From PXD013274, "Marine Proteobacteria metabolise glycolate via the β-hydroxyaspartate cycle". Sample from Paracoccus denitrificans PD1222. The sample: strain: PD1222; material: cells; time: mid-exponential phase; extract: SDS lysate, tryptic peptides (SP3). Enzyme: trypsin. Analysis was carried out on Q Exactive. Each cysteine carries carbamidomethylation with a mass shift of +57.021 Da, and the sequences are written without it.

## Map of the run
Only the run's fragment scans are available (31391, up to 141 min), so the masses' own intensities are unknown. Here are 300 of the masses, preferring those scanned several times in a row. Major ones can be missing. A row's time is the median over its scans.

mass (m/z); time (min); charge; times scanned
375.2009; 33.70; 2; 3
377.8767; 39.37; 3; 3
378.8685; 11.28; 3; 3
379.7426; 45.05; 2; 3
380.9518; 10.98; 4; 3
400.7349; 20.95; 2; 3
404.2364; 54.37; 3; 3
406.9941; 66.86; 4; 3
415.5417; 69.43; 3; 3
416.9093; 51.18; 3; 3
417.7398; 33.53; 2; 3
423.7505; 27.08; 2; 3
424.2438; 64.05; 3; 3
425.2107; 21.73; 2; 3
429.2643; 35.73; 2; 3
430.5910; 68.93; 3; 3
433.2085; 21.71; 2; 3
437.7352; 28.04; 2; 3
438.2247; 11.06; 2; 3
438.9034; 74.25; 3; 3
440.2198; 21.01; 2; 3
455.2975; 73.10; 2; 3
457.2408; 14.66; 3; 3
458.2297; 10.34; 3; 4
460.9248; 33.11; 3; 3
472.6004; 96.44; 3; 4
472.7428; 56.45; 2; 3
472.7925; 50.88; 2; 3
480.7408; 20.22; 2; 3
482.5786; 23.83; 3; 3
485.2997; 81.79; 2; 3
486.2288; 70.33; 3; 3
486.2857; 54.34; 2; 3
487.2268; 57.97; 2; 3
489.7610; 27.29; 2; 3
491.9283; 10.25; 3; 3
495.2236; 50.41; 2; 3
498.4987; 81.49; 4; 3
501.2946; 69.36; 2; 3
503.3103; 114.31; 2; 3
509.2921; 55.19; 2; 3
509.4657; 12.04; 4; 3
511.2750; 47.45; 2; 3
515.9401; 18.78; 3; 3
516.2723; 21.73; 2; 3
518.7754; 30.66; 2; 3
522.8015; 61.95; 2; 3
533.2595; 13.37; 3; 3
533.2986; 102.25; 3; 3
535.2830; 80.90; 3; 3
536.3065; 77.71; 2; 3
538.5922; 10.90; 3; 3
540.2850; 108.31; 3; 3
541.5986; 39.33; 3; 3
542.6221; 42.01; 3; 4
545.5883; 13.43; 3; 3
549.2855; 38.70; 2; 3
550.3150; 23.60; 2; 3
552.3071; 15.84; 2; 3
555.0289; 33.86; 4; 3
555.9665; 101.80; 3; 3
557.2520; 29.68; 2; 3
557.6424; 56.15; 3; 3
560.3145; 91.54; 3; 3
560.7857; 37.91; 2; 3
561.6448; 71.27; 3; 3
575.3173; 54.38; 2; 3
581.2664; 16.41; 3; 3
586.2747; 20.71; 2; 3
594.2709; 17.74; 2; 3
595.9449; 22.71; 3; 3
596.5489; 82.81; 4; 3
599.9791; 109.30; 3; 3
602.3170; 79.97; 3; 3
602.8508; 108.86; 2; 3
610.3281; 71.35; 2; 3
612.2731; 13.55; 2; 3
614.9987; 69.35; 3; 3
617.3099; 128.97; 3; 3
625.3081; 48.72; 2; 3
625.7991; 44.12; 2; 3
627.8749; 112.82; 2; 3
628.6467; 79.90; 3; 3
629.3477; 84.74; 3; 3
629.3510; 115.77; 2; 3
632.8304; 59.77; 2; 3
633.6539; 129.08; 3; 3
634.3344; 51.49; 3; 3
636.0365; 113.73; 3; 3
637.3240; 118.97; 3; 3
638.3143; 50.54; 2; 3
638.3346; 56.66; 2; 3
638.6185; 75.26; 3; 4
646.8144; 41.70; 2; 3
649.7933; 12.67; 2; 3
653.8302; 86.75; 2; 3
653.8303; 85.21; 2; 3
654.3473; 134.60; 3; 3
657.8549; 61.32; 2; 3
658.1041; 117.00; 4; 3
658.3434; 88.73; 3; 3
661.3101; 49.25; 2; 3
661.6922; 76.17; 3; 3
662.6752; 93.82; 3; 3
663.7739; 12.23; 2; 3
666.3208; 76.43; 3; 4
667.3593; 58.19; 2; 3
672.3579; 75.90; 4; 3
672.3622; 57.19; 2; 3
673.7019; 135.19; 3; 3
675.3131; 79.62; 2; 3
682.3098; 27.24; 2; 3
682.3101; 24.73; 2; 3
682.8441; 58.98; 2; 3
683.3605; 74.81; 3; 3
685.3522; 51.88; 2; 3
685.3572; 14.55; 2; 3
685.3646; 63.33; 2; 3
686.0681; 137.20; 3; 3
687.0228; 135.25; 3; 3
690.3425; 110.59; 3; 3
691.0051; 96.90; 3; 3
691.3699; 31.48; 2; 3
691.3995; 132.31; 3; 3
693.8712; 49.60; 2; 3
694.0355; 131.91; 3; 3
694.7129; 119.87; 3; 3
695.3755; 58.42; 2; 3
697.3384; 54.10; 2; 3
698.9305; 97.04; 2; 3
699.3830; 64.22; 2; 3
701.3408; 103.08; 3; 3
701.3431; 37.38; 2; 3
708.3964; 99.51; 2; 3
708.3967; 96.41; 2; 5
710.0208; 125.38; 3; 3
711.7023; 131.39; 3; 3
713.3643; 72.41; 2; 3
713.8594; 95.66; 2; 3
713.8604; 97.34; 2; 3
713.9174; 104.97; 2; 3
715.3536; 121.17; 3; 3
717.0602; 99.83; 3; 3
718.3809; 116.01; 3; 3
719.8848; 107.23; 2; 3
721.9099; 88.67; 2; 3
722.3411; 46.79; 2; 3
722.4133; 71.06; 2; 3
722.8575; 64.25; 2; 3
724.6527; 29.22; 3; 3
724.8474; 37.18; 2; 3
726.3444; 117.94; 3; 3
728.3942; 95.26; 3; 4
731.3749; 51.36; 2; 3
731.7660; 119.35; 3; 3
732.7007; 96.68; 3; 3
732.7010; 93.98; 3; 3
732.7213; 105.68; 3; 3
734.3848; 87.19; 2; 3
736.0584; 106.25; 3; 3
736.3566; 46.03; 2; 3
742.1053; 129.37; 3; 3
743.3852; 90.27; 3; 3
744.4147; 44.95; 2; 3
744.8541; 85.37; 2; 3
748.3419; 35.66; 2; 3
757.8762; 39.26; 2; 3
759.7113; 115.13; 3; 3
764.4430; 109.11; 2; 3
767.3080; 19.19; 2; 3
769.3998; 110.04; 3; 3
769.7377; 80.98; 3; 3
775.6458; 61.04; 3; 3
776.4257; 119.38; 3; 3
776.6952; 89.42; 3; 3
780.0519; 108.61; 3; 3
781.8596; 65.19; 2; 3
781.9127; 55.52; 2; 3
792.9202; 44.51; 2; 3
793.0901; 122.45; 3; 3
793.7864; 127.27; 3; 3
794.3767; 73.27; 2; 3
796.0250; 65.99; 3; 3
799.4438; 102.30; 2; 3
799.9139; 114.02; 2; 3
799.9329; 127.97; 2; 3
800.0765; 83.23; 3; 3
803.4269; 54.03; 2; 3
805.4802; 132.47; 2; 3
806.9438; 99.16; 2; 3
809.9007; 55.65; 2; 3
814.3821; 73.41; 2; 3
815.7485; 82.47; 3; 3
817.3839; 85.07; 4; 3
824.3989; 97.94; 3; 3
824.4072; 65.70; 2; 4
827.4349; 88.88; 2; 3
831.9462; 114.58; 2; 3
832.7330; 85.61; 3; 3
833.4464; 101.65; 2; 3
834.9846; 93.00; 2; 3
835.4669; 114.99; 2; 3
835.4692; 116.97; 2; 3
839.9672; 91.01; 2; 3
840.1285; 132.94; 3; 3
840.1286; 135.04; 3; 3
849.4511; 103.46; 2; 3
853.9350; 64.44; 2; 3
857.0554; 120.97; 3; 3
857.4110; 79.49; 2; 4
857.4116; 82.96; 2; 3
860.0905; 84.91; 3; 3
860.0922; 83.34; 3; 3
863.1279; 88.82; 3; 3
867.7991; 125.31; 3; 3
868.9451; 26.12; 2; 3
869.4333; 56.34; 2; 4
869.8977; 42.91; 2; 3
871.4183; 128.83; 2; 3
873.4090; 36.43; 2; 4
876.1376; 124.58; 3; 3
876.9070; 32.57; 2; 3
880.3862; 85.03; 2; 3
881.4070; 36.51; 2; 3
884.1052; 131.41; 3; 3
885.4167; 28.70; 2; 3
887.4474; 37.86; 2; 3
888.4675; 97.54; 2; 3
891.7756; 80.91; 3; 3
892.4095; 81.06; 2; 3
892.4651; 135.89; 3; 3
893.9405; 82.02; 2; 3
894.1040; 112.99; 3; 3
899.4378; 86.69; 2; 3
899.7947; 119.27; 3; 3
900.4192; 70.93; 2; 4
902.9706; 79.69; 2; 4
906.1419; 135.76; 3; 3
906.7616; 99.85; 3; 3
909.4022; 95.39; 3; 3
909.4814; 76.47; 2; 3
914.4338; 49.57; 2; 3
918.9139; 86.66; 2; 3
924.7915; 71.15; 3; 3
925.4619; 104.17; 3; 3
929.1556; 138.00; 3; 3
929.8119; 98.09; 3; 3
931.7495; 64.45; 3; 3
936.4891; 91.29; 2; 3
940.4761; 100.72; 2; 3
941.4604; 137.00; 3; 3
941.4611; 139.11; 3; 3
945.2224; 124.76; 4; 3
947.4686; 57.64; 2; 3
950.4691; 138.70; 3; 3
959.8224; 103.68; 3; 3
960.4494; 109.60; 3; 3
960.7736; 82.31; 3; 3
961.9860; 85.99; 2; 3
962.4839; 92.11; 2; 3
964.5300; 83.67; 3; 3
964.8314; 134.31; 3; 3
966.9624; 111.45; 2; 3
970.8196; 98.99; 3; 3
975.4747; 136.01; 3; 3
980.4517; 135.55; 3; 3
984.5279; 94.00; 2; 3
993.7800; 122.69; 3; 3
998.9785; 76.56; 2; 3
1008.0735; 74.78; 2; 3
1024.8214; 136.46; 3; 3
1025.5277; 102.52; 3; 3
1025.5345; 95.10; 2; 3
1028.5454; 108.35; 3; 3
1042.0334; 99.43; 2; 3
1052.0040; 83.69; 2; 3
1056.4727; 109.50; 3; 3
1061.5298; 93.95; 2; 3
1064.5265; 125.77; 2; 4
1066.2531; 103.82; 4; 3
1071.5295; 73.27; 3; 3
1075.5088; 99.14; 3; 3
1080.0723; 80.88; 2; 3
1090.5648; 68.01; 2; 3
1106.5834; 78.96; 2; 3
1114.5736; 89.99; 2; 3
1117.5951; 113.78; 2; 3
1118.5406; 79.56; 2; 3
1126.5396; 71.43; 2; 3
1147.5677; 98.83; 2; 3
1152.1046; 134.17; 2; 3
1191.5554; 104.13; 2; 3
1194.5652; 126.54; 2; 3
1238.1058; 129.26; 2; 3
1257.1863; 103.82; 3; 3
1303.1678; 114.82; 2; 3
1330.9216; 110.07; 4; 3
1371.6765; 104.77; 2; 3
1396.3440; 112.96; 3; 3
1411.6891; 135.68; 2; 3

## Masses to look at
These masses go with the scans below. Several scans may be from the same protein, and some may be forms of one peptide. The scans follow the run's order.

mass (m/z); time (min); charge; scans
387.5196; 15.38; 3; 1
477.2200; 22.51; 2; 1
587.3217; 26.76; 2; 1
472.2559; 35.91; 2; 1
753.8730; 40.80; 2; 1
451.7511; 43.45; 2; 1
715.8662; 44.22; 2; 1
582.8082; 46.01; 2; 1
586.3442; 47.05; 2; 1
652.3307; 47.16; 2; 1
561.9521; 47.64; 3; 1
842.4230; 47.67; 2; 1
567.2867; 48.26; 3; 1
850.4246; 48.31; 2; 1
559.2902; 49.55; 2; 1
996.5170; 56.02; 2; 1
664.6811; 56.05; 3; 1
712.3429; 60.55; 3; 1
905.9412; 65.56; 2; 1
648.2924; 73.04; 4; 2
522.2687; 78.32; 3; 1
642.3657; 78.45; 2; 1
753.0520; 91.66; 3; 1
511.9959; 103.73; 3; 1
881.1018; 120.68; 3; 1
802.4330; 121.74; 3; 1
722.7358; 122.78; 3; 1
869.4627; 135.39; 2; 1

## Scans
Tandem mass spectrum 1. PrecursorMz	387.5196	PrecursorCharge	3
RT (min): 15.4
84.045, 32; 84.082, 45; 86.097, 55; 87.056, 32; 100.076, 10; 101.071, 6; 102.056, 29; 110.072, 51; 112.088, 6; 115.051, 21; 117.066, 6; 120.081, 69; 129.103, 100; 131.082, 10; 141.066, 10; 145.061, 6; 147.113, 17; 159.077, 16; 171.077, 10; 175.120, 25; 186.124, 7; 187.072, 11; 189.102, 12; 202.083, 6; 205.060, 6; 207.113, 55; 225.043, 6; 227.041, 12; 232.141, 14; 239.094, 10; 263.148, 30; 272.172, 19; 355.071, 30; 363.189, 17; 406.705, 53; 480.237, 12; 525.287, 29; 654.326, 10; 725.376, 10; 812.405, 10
What it could be:
#1 GGSFSAEHGVGR, firm, 99%
Protein: FAD linked oxidase domain protein (Pden_4312, A1BA32)
Identified fragments: Imm-E-18 at 84.045, a2 at 87.056, Imm-E at 102.056, Imm-H at 110.072, Imm-R-17 at 112.088, b2 at 115.051, int GS-28 at 117.066, Imm-F at 120.081, int SA-28 at 131.082, int SA-18 at 141.066, int GS at 145.061, int SA at 159.077, y1 at 175.120, b3 at 202.083, y2 at 232.141, y5(2+) at 263.148, y7(2+) at 363.189, y8(2+) at 406.705, y9(2+) at 480.237, y5 at 525.287, y6 at 654.326, y7 at 725.376, y8 at 812.405

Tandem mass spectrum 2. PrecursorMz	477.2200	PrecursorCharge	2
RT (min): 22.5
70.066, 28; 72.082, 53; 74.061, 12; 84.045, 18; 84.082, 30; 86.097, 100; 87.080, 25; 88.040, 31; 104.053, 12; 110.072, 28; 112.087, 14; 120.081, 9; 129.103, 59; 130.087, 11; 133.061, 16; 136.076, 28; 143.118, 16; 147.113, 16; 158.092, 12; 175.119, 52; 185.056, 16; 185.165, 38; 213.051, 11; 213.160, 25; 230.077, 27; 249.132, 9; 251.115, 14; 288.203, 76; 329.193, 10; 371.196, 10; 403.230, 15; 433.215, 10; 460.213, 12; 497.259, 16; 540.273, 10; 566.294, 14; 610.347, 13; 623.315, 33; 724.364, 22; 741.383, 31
What it could be:
#1 DNTGYDLR, firm, 99%
Protein: FAD linked oxidase domain protein (Pden_4312, A1BA32)
Identified fragments: Imm-T at 74.061, Imm-L/I at 86.097, a1 at 88.040, Imm-R-17 at 112.087, Imm-Y at 136.076, y1-17 at 158.092, y1 at 175.119, b2-17 at 213.051, b2 at 230.077, y2 at 288.203, y3 at 403.230, y4 at 566.294, y5 at 623.315, y6 at 724.364

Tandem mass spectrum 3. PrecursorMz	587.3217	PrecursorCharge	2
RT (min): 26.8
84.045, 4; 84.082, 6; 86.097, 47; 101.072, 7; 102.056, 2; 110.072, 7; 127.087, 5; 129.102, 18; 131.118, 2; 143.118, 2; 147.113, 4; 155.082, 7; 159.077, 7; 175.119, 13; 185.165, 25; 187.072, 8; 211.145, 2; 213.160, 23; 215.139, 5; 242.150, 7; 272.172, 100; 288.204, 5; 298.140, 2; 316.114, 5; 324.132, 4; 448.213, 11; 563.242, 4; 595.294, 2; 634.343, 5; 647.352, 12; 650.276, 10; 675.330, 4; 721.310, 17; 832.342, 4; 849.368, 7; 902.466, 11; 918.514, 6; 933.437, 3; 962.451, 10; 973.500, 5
What it could be:
#1 GPTPIIHADPR, firm, 99%
Protein: NAD-dependent epimerase/dehydratase (Pden_5023, A1BC39)
Identified fragments: Imm-L/I at 86.097, Imm-H at 110.072, a2 at 127.087, b2 at 155.082, int AD-28 at 159.077, y1 at 175.119, int AD at 187.072, int PI at 211.145, y2 at 272.172, int HAD at 324.132, y5 at 595.294, int PIIHAD at 647.352, b9 at 902.466, y8 at 918.514
Likely co-fragmented peptide: VLLQASDGSER (2+), giving b2 at 213.160, y4 at 448.213, y5 at 563.242, y6 at 650.276, y7 at 721.310, y8 at 849.368, y9 at 962.451

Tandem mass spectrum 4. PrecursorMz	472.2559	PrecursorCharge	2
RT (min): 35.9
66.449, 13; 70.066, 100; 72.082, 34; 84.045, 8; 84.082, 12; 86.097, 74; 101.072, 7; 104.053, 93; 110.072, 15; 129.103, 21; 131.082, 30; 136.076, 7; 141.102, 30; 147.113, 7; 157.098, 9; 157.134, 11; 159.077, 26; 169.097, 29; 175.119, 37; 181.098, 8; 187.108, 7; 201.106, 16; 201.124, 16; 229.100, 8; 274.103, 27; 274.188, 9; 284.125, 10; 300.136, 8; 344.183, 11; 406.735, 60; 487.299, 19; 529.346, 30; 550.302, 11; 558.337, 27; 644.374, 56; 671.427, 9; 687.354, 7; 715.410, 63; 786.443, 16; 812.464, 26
What it could be:
#1 DARNAQIR, speculative, 30%
Protein: Glycosyl transferase (DI616_07300, A0A533I9L2), if the peptide is right
Identified fragments: Imm-Q-17 at 84.045, Imm-L/I at 86.097, Imm-Q at 101.072, a2 at 159.077, y1 at 175.119, y4 at 487.299

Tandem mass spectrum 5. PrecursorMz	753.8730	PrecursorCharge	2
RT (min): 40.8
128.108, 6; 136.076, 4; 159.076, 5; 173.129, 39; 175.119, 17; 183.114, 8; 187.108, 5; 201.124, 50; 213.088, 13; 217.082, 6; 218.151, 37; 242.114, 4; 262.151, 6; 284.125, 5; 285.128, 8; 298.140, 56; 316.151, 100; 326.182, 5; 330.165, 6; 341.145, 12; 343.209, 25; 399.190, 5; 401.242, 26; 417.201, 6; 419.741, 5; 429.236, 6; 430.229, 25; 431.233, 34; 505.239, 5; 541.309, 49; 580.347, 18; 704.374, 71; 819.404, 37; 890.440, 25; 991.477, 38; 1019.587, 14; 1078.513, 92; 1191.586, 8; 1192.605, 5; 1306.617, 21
What it could be:
#1 VTDISTADYPTPAR, firm, 99%
Protein: dTDP-4-dehydrorhamnose reductase (Pden_2120, A1B3W8)
Identified fragments: Imm-Y at 136.076, a2 at 173.129, y1 at 175.119, b2-18 at 183.114, b2 at 201.124, int TD at 217.082, b3-18 at 298.140, b3 at 316.151, y3-17 at 326.182, int TDI at 330.165, y3 at 343.209, a4 at 401.242, int TDIS at 417.201, b4 at 429.236, y5 at 541.309, y6 at 704.374, y7 at 819.404, y8 at 890.440, y9 at 991.477, y10 at 1078.513, y11 at 1191.586, y12 at 1306.617

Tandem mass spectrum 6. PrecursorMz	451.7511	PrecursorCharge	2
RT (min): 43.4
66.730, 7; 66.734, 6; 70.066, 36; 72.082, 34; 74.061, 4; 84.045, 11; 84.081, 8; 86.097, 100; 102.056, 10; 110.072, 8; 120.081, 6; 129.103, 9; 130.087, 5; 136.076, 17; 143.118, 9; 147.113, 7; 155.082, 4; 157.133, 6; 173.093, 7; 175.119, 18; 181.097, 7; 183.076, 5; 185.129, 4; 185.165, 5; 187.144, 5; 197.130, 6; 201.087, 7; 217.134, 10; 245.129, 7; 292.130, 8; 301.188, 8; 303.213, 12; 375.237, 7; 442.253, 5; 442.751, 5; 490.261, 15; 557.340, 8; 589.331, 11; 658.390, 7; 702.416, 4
What it could be:
#1 EALVDSLR, firm, 99%
Protein: Two component transcriptional regulator, LuxR family (Pden_2354, A1B4K0)
Identified fragments: Imm-V at 72.082, Imm-E-18 at 84.045, Imm-L/I at 86.097, a1 at 102.056, int AL-28 at 157.133, a2 at 173.093, y1 at 175.119, b2-18 at 183.076, int AL at 185.129, b2 at 201.087, y3 at 375.237, p-18(2+) at 442.751, y4 at 490.261, y5 at 589.331, y6 at 702.416

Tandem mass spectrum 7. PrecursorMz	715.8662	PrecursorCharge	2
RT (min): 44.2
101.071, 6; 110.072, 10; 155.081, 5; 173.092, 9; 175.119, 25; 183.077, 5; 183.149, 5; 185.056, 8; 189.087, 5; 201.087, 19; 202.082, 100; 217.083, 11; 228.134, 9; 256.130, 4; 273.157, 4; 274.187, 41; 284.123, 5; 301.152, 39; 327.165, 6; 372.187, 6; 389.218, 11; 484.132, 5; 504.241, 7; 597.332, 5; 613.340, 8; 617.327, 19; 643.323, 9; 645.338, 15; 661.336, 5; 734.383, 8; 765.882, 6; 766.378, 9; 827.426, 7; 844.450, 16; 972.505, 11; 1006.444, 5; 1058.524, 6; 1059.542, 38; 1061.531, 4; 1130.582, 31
What it could be:
#1 SNVASQQVLDDVR, firm, 99%
Protein: Secretion protein HlyD family protein (Pden_4685, A1BB52)
Identified fragments: Imm-Q at 101.071, y1 at 175.119, b2-17 at 185.056, b2 at 202.082, int QV at 228.134, a3 at 273.157, y2 at 274.187, b3-17 at 284.123, b3 at 301.152, b4 at 372.187, y3 at 389.218, y4 at 504.241, y5 at 617.327, y7-17 at 827.426, y7 at 844.450, y8 at 972.505, y9 at 1059.542, y10 at 1130.582

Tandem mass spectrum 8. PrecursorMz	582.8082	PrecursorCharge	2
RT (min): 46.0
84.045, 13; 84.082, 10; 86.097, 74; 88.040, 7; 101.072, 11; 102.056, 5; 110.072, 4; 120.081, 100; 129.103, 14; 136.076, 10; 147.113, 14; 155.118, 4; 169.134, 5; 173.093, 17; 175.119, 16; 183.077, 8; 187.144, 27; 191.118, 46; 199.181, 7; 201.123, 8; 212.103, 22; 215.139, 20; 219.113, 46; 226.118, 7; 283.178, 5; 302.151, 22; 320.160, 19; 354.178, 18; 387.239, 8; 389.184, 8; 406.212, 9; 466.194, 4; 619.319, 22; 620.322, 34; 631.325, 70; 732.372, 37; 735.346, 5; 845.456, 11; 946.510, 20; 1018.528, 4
What it could be:
#1 FATLTPQQMK, firm, 99%
Protein: Two component transcriptional regulator, LuxR family (Pden_2354, A1B4K0)
Identified fragments: Imm-Q-17 at 84.045, Imm-K-17 at 84.082, Imm-L/I at 86.097, Imm-Q at 101.072, Imm-F at 120.081, y1-18 at 129.103, y1 at 147.113, int AT at 173.093, int TL-28 at 187.144, a2 at 191.118, int TL at 215.139, b2 at 219.113, int PQ at 226.118, b3-18 at 302.151, b3 at 320.160, int PQQ at 354.178, y3-17 at 389.184, y3 at 406.212, y5 at 631.325, y6 at 732.372, y7 at 845.456, y8 at 946.510

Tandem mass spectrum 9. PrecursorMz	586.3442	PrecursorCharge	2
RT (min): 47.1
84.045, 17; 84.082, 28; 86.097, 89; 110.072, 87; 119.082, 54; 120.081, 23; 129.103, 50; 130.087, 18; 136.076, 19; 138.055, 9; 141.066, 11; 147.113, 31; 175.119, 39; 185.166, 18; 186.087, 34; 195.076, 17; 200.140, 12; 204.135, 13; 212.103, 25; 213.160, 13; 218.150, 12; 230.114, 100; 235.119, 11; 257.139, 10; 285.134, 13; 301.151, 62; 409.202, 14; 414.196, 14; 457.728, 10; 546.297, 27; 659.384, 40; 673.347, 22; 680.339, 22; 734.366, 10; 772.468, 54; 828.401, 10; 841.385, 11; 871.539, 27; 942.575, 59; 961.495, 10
What it could be:
#1 TQAVLLANSVR, firm, 99%
Protein: Two component transcriptional regulator, LuxR family (Pden_2354, A1B4K0)
Identified fragments: Imm-Q-17 at 84.045, Imm-L/I at 86.097, y1 at 175.119, int VL-28 at 185.166, int AN at 186.087, b2-18 at 212.103, int VL at 213.160, b2 at 230.114, b3 at 301.151, y5 at 546.297, y6 at 659.384, y7 at 772.468, y8 at 871.539, y9 at 942.575

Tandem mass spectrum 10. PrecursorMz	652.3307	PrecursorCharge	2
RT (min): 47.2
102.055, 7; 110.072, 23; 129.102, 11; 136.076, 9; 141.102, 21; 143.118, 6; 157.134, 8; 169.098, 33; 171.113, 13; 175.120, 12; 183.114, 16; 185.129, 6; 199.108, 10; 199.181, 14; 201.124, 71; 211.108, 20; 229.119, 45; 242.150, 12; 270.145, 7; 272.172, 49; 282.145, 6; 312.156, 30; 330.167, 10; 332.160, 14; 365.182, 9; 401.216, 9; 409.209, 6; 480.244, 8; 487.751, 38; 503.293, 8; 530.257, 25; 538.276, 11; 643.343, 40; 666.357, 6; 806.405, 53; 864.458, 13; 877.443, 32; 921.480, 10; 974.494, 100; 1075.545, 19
What it could be:
#1 EVTPAYLEEPR, firm, 99%
Protein: FAD linked oxidase domain protein (Pden_4312, A1BA32)
Identified fragments: a1 at 102.055, Imm-Y at 136.076, int PA-28 at 141.102, int PA at 169.098, int TP-28 at 171.113, y1 at 175.120, int TP at 199.108, a2 at 201.124, b2-18 at 211.108, b2 at 229.119, int TPA at 270.145, y2 at 272.172, b3-18 at 312.156, b3 at 330.167, int PAY at 332.160, y3 at 401.216, b4-18 at 409.209, b5-18 at 480.244, y8(2+) at 487.751, y4 at 530.257, y9(2+) at 538.276, y5 at 643.343, y6 at 806.405, y7 at 877.443, y8 at 974.494, y9 at 1075.545

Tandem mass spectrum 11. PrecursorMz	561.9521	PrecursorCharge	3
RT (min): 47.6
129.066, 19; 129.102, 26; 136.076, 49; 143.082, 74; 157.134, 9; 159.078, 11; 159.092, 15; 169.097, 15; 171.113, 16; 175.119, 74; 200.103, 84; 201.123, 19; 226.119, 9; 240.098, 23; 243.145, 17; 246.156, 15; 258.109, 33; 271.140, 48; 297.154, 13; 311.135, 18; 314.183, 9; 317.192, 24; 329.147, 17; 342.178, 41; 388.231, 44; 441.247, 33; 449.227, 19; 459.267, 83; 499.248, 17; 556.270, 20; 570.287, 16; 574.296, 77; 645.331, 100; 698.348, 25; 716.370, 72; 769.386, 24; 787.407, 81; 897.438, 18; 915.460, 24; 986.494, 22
What it could be:
#1 AAGAAVEQAQAAADAAAAR, firm, 99%
Protein: Secretion protein HlyD family protein (Pden_4685, A1BB52)
Identified fragments: int AG at 129.066, b2 at 143.082, int AV at 171.113, y1 at 175.119, b3 at 200.103, int EQ-18 at 240.098, a4 at 243.145, y2 at 246.156, int EQ at 258.109, b4 at 271.140, int EQA-18 at 311.135, a5 at 314.183, y3 at 317.192, int EQA at 329.147, b5 at 342.178, y4 at 388.231, b6 at 441.247, y10-18(2+) at 449.227, y5 at 459.267, b7 at 570.287, y6 at 574.296, y7 at 645.331, b8 at 698.348, y8 at 716.370, b9 at 769.386, y9 at 787.407, b10 at 897.438, y10 at 915.460, y11 at 986.494

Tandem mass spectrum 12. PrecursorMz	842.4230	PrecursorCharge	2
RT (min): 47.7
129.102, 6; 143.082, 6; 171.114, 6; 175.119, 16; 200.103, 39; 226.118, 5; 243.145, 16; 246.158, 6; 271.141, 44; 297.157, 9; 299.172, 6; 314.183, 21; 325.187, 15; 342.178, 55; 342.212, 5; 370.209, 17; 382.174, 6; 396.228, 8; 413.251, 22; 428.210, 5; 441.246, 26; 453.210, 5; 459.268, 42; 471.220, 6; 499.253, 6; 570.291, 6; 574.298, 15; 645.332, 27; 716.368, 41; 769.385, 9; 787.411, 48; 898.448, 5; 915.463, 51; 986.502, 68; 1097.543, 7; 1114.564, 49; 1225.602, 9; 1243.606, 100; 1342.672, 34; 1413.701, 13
Same neutral mass as scan 11, at another charge and at about the same time. Recurring here: scan 11's y2, y5, y6, y7, y8, y9, y10 and y11.
What it could be:
#1 AAGAAVEQAQAAADAAAAR, firm, 99%
Protein: Secretion protein HlyD family protein (Pden_4685, A1BB52)
Identified fragments: b2 at 143.082, int AV at 171.114, y1 at 175.119, b3 at 200.103, a4 at 243.145, y2 at 246.158, b4 at 271.141, int GAAV at 299.172, a5 at 314.183, b5 at 342.178, a6 at 413.251, b6 at 441.246, y5 at 459.268, b7 at 570.291, y6 at 574.298, y7 at 645.332, y8 at 716.368, b9 at 769.385, y9 at 787.411, y10-17 at 898.448, y10 at 915.463, y11 at 986.502, y12-17 at 1097.543, y12 at 1114.564, y13 at 1243.606, y14 at 1342.672, y15 at 1413.701

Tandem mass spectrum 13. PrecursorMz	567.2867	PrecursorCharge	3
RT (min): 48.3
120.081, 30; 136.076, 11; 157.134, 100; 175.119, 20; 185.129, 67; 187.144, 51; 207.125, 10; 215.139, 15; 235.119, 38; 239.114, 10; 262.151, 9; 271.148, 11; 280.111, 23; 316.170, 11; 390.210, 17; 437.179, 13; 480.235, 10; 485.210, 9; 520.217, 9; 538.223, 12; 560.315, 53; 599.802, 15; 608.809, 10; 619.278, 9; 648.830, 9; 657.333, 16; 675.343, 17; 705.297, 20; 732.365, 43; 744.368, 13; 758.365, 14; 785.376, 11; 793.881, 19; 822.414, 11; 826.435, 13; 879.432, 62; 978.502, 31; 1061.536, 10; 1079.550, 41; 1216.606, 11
What it could be:
#1 LADSPHTVFGDGLQSR, firm, 99%
Protein: NAD-dependent epimerase/dehydratase (Pden_5023, A1BC39)
Identified fragments: Imm-F at 120.081, a2 at 157.134, y1 at 175.119, b2 at 185.129, int PH-28 at 207.125, int PH at 235.119, int HT at 239.114, y2 at 262.151, y3 at 390.210, int DSPH at 437.179, y5 at 560.315, y11-18(2+) at 599.802, y11(2+) at 608.809, y12(2+) at 657.333, y6 at 675.343, y7 at 732.365, y14(2+) at 758.365, y15-17(2+) at 785.376, y15(2+) at 793.881, y8 at 879.432, y9 at 978.502, y10-18 at 1061.536, y10 at 1079.550, y11 at 1216.606

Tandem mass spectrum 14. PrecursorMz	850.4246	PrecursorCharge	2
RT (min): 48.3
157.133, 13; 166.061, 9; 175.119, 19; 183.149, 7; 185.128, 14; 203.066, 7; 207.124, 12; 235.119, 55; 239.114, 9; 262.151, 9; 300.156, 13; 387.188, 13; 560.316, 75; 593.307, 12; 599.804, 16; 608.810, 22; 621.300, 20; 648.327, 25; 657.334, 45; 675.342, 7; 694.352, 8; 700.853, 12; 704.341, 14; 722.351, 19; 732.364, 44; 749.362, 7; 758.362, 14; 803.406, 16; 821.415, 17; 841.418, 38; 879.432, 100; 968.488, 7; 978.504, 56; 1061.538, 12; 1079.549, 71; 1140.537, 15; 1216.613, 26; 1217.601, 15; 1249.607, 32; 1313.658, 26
Same neutral mass as scan 13, at another charge and at about the same time. Recurring here: that scan's y7, y8, y9, y10, y11, y11(2+), y12(2+) and y14(2+).
What it could be:
#1 LADSPHTVFGDGLQSR, firm, 99%
Protein: NAD-dependent epimerase/dehydratase (Pden_5023, A1BC39)
Identified fragments: a2 at 157.133, y1 at 175.119, b2 at 185.128, int DS at 203.066, int PH-28 at 207.124, int PH at 235.119, int HT at 239.114, y2 at 262.151, b3 at 300.156, b4 at 387.188, y5 at 560.316, a6 at 593.307, y11-18(2+) at 599.804, y11(2+) at 608.810, b6 at 621.300, y12-18(2+) at 648.327, y12(2+) at 657.334, y6 at 675.342, a7 at 694.352, y13(2+) at 700.853, b7-18 at 704.341, b7 at 722.351, y7 at 732.364, y14-18(2+) at 749.362, y14(2+) at 758.362, b8-18 at 803.406, b8 at 821.415, p-18(2+) at 841.418, y8 at 879.432, b9 at 968.488, y9 at 978.504, y10-18 at 1061.538, y10 at 1079.549, b11 at 1140.537, y11 at 1216.613, y12 at 1313.658

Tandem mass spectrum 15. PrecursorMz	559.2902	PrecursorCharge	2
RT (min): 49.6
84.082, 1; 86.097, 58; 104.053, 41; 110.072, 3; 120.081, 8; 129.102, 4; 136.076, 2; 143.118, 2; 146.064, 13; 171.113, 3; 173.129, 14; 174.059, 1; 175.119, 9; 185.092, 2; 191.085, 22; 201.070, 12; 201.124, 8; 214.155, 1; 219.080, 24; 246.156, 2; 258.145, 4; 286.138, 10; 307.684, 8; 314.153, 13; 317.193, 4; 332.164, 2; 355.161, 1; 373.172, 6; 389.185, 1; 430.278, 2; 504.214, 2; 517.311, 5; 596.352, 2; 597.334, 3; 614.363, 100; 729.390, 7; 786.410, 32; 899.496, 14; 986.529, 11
What it could be:
#1 MSLGDPSLAAR, good, 90%
Protein: NAD-dependent epimerase/dehydratase (Pden_5023, A1BC39)
Identified fragments: Imm-L/I at 86.097, Imm-M at 104.053, int LG-28 at 143.118, int LG at 171.113, int SL-28 at 173.129, y1 at 175.119, int PS at 185.092, a2 at 191.085, b2-18 at 201.070, int SL at 201.124, b2 at 219.080, y2 at 246.156, int SLG at 258.145, int LGD at 286.138, y6(2+) at 307.684, b3-18 at 314.153, y3 at 317.193, b3 at 332.164, int SLGD at 373.172, b4 at 389.185, y4 at 430.278, b5 at 504.214, y5 at 517.311, y6-18 at 596.352, y6-17 at 597.334, y6 at 614.363, y7 at 729.390, y8 at 786.410, y9 at 899.496, y10 at 986.529

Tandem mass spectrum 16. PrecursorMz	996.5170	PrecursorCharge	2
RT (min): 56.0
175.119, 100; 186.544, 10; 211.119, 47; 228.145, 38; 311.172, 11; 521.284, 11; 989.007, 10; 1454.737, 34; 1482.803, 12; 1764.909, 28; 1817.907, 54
What it could be:
#1 ARPGGVPVVYASSAAVYGDR, tentative, 60%
Protein: NAD-dependent epimerase/dehydratase (Pden_5023, A1BC39), if the peptide is right
Identified fragments: y1 at 175.119, b2-17 at 211.119, b2 at 228.145, int PGGV at 311.172, b6-17 at 521.284, y14 at 1454.737, b16 at 1482.803, y18 at 1764.909, b19 at 1817.907

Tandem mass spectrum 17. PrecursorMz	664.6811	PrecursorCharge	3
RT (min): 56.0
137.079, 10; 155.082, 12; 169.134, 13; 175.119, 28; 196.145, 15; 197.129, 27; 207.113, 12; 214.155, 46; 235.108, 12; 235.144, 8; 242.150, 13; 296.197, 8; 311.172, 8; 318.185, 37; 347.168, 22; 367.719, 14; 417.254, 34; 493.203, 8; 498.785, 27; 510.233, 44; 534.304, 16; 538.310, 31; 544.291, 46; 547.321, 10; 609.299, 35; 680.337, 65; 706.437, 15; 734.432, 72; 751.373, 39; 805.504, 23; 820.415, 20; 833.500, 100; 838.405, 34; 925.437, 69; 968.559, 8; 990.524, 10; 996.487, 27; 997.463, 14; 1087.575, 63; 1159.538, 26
What it could be:
#1 ARPGGVPVVYASSAAVYGDR, firm, 99%
Protein: NAD-dependent epimerase/dehydratase (Pden_5023, A1BC39)
Identified fragments: int PG at 155.082, int VP-28 at 169.134, y1 at 175.119, int VP at 197.129, int YA-28 at 207.113, int YA at 235.108, int VPV at 296.197, int PGGV at 311.172, b7(2+) at 318.185, y3 at 347.168, b8(2+) at 367.719, b9(2+) at 417.254, y4-17 at 493.203, b10(2+) at 498.785, y4 at 510.233, b11(2+) at 534.304, b6 at 538.310, y5 at 609.299, y6 at 680.337, a8 at 706.437, b8 at 734.432, y7 at 751.373, a9 at 805.504, b9 at 833.500, y8 at 838.405, y9 at 925.437, y11 at 1159.538
Likely co-fragmented peptide: QIPGLSADATISR (2+), giving b2 at 242.150, y5 at 547.321, y8 at 820.415, y10 at 990.524, y11 at 1087.575

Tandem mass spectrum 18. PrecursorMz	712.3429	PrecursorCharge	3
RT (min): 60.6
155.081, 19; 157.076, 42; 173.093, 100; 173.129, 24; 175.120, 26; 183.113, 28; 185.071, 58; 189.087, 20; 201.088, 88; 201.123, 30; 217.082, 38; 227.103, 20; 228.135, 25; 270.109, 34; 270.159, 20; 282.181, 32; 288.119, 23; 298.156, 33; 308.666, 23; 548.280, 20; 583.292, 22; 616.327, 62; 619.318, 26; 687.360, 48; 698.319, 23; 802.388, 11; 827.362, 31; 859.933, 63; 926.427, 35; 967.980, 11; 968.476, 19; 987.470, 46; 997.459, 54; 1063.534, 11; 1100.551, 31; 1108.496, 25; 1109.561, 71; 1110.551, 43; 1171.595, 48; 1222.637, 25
What it could be:
#1 AESEPELAHAINADAPAAMAR, firm, 99%
Protein: dTDP-4-dehydrorhamnose reductase (Pden_2120, A1B3W8)
Identified fragments: a2 at 173.093, y1 at 175.120, int ES-28 at 189.087, b2 at 201.088, int ES at 217.082, int EP at 227.103, int IN at 228.135, b3-18 at 270.109, b3 at 288.119, y6(2+) at 308.666, int PELAH at 548.280, y6 at 616.327, int PELAHA at 619.318, y7 at 687.360, y8 at 802.388, y17(2+) at 859.933, y19(2+) at 967.980, y19(2+) iso1 at 968.476, y10 at 987.470, y11 at 1100.551, y12 at 1171.595
Likely co-fragmented peptide: VTVQAVEDGFMTK (2+), giving b2 at 201.123, y5 at 583.292, y6 at 698.319, y7 at 827.362, y8 at 926.427

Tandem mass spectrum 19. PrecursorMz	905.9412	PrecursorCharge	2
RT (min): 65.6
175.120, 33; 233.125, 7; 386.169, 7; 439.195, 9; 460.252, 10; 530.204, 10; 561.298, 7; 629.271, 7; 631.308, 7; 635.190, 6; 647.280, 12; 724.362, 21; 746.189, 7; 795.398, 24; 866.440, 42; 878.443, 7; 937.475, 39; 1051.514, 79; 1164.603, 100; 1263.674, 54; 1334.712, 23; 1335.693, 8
What it could be:
#1 ASGCTAVLNAAAYTAVDR, firm, 99%
Protein: dTDP-4-dehydrorhamnose reductase (Pden_2120, A1B3W8)
Identified fragments: y1 at 175.120, y4 at 460.252, b6-18 at 530.204, y5 at 561.298, b7-18 at 629.271, b7 at 647.280, y6 at 724.362, y7 at 795.398, y8 at 866.440, y9 at 937.475, y10 at 1051.514, y11 at 1164.603, y12 at 1263.674, y13 at 1334.712

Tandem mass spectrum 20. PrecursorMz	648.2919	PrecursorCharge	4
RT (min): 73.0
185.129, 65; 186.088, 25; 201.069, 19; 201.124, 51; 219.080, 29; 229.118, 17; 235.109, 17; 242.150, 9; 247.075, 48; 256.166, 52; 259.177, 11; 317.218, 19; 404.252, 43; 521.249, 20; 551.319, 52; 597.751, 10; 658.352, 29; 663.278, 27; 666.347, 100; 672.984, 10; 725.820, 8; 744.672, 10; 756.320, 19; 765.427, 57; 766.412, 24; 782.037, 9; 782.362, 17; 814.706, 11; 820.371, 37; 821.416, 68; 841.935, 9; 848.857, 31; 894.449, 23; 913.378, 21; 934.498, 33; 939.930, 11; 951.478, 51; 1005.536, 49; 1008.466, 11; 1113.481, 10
What it could be:
#1 MDLSEHEDRPDWQGEVDFSGLK, firm, 99%
Protein: UPF0114 protein Pden_1880 (Pden_1880, A1B381)
Identified fragments: int QG at 186.088, int LS at 201.124, a2 at 219.080, int DL at 229.118, int FS at 235.109, b2 at 247.075, y3 at 317.218, y4 at 404.252, y5 at 551.319, b11(2+) at 663.278, y6 at 666.347, b12(2+) at 756.320, y7 at 765.427, y20(3+) at 782.037, y21(3+) at 820.371, b14(2+) at 848.857, y8 at 894.449, b15(2+) at 913.378, y9 at 951.478, b9 at 1113.481

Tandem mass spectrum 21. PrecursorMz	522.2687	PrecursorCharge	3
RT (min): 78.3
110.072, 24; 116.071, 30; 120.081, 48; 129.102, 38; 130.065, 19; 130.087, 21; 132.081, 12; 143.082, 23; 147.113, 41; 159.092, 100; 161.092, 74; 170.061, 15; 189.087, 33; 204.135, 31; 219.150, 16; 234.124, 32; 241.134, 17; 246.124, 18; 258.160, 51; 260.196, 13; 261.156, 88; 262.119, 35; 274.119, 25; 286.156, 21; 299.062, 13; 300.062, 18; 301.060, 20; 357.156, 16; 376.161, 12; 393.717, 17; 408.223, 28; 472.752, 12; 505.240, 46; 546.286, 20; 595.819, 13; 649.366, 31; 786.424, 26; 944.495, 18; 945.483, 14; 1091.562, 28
What it could be:
#1 TSWVFSAHGANFLK, firm, 99%
Protein: dTDP-4-dehydrorhamnose reductase (Pden_2120, A1B3W8)
Identified fragments: Imm-H at 110.072, Imm-F at 120.081, y1-18 at 129.102, y1-17 at 130.087, y1 at 147.113, Imm-W at 159.092, a2 at 161.092, b2 at 189.087, y3(2+) at 204.135, int NF-28 at 234.124, int SW-28 at 246.124, int WV-28 at 258.160, y2 at 260.196, y4(2+) at 261.156, int NF at 262.119, int SW at 274.119, int WV at 286.156, b3-18 at 357.156, y7(2+) at 393.717, y9(2+) at 472.752, y10(2+) at 546.286, y11(2+) at 595.819, y6 at 649.366, y7 at 786.424, y9 at 944.495, y10 at 1091.562

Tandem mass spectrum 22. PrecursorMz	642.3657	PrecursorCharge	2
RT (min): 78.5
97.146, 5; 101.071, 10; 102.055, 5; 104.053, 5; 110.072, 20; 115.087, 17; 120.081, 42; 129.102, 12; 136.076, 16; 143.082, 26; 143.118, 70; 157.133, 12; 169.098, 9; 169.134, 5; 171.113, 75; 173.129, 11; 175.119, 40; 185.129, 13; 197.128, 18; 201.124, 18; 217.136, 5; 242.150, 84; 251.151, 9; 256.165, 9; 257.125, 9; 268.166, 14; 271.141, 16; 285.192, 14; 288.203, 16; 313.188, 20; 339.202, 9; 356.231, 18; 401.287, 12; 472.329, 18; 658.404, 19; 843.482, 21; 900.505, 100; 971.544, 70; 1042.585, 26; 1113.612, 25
What it could be:
#1 GIAAAGGQWAILR, firm, 99%
Protein: dTDP-4-dehydrorhamnose reductase (Pden_2120, A1B3W8)
Identified fragments: Imm-Q at 101.071, int AA-28 at 115.087, int AA at 143.082, a2 at 143.118, int IA-28 at 157.133, b2 at 171.113, y1 at 175.119, int IA at 185.129, b3 at 242.150, int IAA at 256.165, int AAGG at 257.125, int AAAG at 271.141, a4 at 285.192, y2 at 288.203, b4 at 313.188, y3 at 401.287, y4 at 472.329, y5 at 658.404, y7 at 843.482, y8 at 900.505, y9 at 971.544, y10 at 1042.585, y11 at 1113.612

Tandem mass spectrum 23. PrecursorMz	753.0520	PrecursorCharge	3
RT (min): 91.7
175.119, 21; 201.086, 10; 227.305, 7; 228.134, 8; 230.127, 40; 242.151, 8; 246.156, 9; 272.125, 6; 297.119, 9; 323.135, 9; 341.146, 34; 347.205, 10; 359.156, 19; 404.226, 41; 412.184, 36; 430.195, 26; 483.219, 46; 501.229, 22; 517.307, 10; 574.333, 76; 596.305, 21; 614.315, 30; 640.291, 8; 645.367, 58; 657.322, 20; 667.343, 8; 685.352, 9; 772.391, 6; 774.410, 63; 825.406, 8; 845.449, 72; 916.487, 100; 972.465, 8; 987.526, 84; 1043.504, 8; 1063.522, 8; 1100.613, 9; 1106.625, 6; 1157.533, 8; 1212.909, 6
What it could be:
#1 ETQAALASAEANLAAAEAGIGTAR, firm, 99%
Protein: Secretion protein HlyD family protein (Pden_4685, A1BB52)
Identified fragments: y1 at 175.119, int AE at 201.086, int NL at 228.134, int AGI at 242.151, y2 at 246.156, int AEA at 272.125, b3-18 at 341.146, y3 at 347.205, b3 at 359.156, y4 at 404.226, b4-18 at 412.184, b4 at 430.195, b5-18 at 483.219, b5 at 501.229, y5 at 517.307, y6 at 574.333, b6-18 at 596.305, b6 at 614.315, y7 at 645.367, b7-18 at 667.343, b7 at 685.352, b8 at 772.391, y8 at 774.410, b9-18 at 825.406, y9 at 845.449, y10 at 916.487, b10 at 972.465, y11 at 987.526, b11 at 1043.504, y12 at 1100.613, b12 at 1157.533

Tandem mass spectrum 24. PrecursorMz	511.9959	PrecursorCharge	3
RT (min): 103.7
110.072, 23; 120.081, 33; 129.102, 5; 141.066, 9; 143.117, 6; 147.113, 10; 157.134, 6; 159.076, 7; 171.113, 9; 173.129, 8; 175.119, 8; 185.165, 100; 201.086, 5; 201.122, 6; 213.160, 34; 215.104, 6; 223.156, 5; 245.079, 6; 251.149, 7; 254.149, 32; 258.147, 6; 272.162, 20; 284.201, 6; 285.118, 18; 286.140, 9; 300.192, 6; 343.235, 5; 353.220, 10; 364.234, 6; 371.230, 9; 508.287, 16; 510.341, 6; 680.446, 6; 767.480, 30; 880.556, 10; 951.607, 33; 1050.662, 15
What it could be:
#1 LVASIVAISGIHLLK, firm, 99%
Protein: UPF0114 protein Pden_1880 (Pden_1880, A1B381)
Identified fragments: Imm-H at 110.072, y1-18 at 129.102, int AS-18 at 141.066, int VA-28 at 143.117, y1 at 147.113, int AS at 159.076, int VA at 171.113, int SI-28 at 173.129, a2 at 185.165, int SI at 201.122, b2 at 213.160, int IH-28 at 223.156, int IH at 251.149, int ASI-18 at 254.149, int VAS at 258.147, int ASI at 272.162, b3 at 284.201, int SIV at 300.192, a4 at 343.235, b4-18 at 353.220, int IHL at 364.234, b4 at 371.230, y4 at 510.341, y6 at 680.446, y7 at 767.480, y8 at 880.556, y9 at 951.607, y10 at 1050.662

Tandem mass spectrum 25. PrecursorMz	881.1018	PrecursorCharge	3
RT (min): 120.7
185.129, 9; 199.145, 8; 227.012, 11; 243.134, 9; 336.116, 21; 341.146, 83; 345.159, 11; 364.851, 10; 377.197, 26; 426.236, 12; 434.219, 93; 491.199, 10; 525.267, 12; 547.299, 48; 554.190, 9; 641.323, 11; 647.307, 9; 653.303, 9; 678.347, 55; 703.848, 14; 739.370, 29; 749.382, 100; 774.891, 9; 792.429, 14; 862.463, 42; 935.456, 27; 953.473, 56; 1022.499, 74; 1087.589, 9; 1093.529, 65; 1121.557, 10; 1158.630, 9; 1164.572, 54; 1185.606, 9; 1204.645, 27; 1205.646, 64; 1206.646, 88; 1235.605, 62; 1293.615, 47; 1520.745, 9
What it could be:
#1 VVADQQGGPTPAGDIAAACLAMLGAMR, firm, 99%
Protein: dTDP-4-dehydrorhamnose reductase (Pden_2120, A1B3W8)
Identified fragments: int IA at 185.129, b2 at 199.145, int PAGD at 341.146, int ACL at 345.159, y3 at 377.197, y4 at 434.219, int PAGDIA at 525.267, y5 at 547.299, b6 at 641.323, y6 at 678.347, y7 at 749.382, y8 at 862.463, b10-18 at 935.456, b10 at 953.473, y9 at 1022.499, y10 at 1093.529, b12 at 1121.557, y11 at 1164.572, y12 at 1235.605, b14 at 1293.615, y15 at 1520.745

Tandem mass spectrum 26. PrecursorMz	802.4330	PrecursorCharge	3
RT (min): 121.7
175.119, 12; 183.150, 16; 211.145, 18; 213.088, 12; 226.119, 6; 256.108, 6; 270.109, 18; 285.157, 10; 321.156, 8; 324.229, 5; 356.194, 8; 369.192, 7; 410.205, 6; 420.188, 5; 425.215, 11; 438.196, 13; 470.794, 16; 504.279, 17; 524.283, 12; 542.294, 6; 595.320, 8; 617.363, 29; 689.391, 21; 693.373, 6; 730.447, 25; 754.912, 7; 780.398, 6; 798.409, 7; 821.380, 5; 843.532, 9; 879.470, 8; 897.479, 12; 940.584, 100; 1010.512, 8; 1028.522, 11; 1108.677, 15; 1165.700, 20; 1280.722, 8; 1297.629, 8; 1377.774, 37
What it could be:
#1 GGGTGLVAGQVMPDGPAPLILSLER, firm, 99%
Protein: FAD linked oxidase domain protein (Pden_4312, A1BA32)
Identified fragments: y1 at 175.119, int PL-28 at 183.150, int PL at 211.145, int PD at 213.088, int GPA at 226.119, int PDG at 270.109, int GQV at 285.157, int PLI at 324.229, int VAGQ at 356.194, b6-18 at 425.215, int PDGPA at 438.196, y8(2+) at 470.794, y4 at 504.279, b7-18 at 524.283, b7 at 542.294, b8-18 at 595.320, y5 at 617.363, y13(2+) at 689.391, y6 at 730.447, y14(2+) at 754.912, b10-18 at 780.398, b10 at 798.409, y7 at 843.532, b11-18 at 879.470, b11 at 897.479, y8 at 940.584, b12-18 at 1010.512, b12 at 1028.522, y10 at 1108.677, y11 at 1165.700, y12 at 1280.722, b15 at 1297.629, y13 at 1377.774

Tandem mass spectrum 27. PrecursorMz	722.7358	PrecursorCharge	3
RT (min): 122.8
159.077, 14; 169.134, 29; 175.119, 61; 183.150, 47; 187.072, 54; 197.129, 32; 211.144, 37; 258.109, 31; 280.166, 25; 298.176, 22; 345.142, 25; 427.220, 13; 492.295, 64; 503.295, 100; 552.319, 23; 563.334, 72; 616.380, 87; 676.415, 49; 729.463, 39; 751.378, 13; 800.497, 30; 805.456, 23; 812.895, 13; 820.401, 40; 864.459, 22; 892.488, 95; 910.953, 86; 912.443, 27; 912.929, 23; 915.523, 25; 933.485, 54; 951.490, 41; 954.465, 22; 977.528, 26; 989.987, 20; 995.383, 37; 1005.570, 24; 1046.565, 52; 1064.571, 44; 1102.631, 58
What it could be:
#1 IGAVASHDISLPLSEIAGFIR, firm, 99%
Protein: FAD linked oxidase domain protein (Pden_4312, A1BA32)
Identified fragments: int AS at 159.077, y1 at 175.119, int LP-28 at 183.150, int LP at 211.144, int SLP-18 at 280.166, int SLP at 298.176, int PLSE at 427.220, y4 at 492.295, y9(2+) at 503.295, y5 at 563.334, y6 at 676.415, b8 at 751.378, y7 at 805.456, b9 at 864.459, y8 at 892.488, b10-18 at 933.485, b10 at 951.490, y9 at 1005.570, b11-18 at 1046.565, b11 at 1064.571, y10 at 1102.631

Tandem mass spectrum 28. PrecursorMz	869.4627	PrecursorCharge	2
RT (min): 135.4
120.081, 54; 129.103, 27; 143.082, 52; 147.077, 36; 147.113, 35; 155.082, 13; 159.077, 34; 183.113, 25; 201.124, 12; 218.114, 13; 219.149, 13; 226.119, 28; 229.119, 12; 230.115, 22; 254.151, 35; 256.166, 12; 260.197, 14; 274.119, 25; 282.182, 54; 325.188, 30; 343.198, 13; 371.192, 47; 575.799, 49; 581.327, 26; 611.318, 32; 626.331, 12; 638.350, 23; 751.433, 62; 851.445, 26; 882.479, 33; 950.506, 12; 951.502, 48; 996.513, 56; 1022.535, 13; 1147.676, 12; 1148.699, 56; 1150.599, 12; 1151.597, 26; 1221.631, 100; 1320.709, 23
What it could be:
#1 AALDPLGIMNPGAVLSAAG, firm, 99%
Protein: FAD linked oxidase domain protein (Pden_4312, A1BA32)
Identified fragments: b2 at 143.082, y2 at 147.077, int PG at 155.082, int SA at 159.077, int LS-18 at 183.113, int LS at 201.124, y3 at 218.114, int PGA at 226.119, int LD at 229.119, int SAA at 230.115, b3 at 256.166, int PGAV at 325.188, a4 at 343.198, b4 at 371.192, b6 at 581.327, int PLGIMN at 626.331, b7 at 638.350, b8 at 751.433, b9 at 882.479, b10 at 996.513, b12 at 1150.599, b13 at 1221.631, b14 at 1320.709

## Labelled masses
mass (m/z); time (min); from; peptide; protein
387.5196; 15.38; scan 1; GGSFSAEHGVGR; FAD linked oxidase domain protein (A1BA32)
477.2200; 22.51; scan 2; DNTGYDLR; FAD linked oxidase domain protein (A1BA32)
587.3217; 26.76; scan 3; GPTPIIHADPR; NAD-dependent epimerase/dehydratase (A1BC39)
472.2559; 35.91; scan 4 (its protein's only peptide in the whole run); DARNAQIR (only a guess); Glycosyl transferase (A0A533I9L2), if the peptide is right (rests on one peptide)
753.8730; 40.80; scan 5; VTDISTADYPTPAR; dTDP-4-dehydrorhamnose reductase (A1B3W8)
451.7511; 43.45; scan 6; EALVDSLR; Two component transcriptional regulator, LuxR family (A1B4K0)
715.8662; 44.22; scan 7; SNVASQQVLDDVR; Secretion protein HlyD family protein (A1BB52)
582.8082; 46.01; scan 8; FATLTPQQMK; Two component transcriptional regulator, LuxR family (A1B4K0)
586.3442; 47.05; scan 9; TQAVLLANSVR; Two component transcriptional regulator, LuxR family (A1B4K0)
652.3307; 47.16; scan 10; EVTPAYLEEPR; FAD linked oxidase domain protein (A1BA32)
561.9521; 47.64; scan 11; AAGAAVEQAQAAADAAAAR; Secretion protein HlyD family protein (A1BB52)
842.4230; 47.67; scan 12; AAGAAVEQAQAAADAAAAR; Secretion protein HlyD family protein (A1BB52)
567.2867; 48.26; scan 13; LADSPHTVFGDGLQSR; NAD-dependent epimerase/dehydratase (A1BC39)
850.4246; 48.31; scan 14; LADSPHTVFGDGLQSR; NAD-dependent epimerase/dehydratase (A1BC39)
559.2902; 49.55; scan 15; MSLGDPSLAAR; NAD-dependent epimerase/dehydratase (A1BC39)
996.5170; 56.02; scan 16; ARPGGVPVVYASSAAVYGDR (uncertain); NAD-dependent epimerase/dehydratase (A1BC39), if the peptide is right
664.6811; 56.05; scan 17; ARPGGVPVVYASSAAVYGDR; NAD-dependent epimerase/dehydratase (A1BC39)
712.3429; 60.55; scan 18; AESEPELAHAINADAPAAMAR; dTDP-4-dehydrorhamnose reductase (A1B3W8)
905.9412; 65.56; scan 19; ASGCTAVLNAAAYTAVDR; dTDP-4-dehydrorhamnose reductase (A1B3W8)
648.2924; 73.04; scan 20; MDLSEHEDRPDWQGEVDFSGLK; UPF0114 protein Pden_1880 (A1B381)
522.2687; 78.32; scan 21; TSWVFSAHGANFLK; dTDP-4-dehydrorhamnose reductase (A1B3W8)
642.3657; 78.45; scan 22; GIAAAGGQWAILR; dTDP-4-dehydrorhamnose reductase (A1B3W8)
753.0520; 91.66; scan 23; ETQAALASAEANLAAAEAGIGTAR; Secretion protein HlyD family protein (A1BB52)
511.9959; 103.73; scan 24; LVASIVAISGIHLLK; UPF0114 protein Pden_1880 (A1B381)
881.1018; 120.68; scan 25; VVADQQGGPTPAGDIAAACLAMLGAMR; dTDP-4-dehydrorhamnose reductase (A1B3W8)
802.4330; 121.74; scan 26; GGGTGLVAGQVMPDGPAPLILSLER; FAD linked oxidase domain protein (A1BA32)
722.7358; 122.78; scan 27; IGAVASHDISLPLSEIAGFIR; FAD linked oxidase domain protein (A1BA32)
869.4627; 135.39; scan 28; AALDPLGIMNPGAVLSAAG; FAD linked oxidase domain protein (A1BA32)

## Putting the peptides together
- Scans 1, 2, 10, 26, 27 and 28: 6 peptides of FAD linked oxidase domain protein (Pden_4312, A1BA32). These scans cover residues 20-30, 67-91, 184-191, 336-356, 414-425 and 448-466 of its 466 residues.
- Scans 3, 13, 14, 15 and 17: 4 peptides of NAD-dependent epimerase/dehydratase (Pden_5023, A1BC39). These scans cover residues 107-126, 196-211, 263-273 and 279-289 of its 316 residues. Scan 16 may belong here too.
- Scans 5, 18, 19, 21, 22 and 25: 6 peptides of dTDP-4-dehydrorhamnose reductase (Pden_2120, A1B3W8). These scans cover residues 46-84, 132-158, 172-198 and 234-247 of its 283 residues.
- Scans 6, 8 and 9: 3 peptides of Two component transcriptional regulator, LuxR family (Pden_2354, A1B4K0). These scans cover residues 131-138, 170-179 and 221-231 of its 236 residues.
- Scans 7, 11, 12 and 23: 3 peptides of Secretion protein HlyD family protein (Pden_4685, A1BB52). These scans cover residues 192-210, 220-232 and 237-260 of its 429 residues.
- Scans 20 and 24: 2 peptides of UPF0114 protein Pden_1880 (Pden_1880, A1B381). These scans cover residues 85-106 and 109-123 of its 174 residues.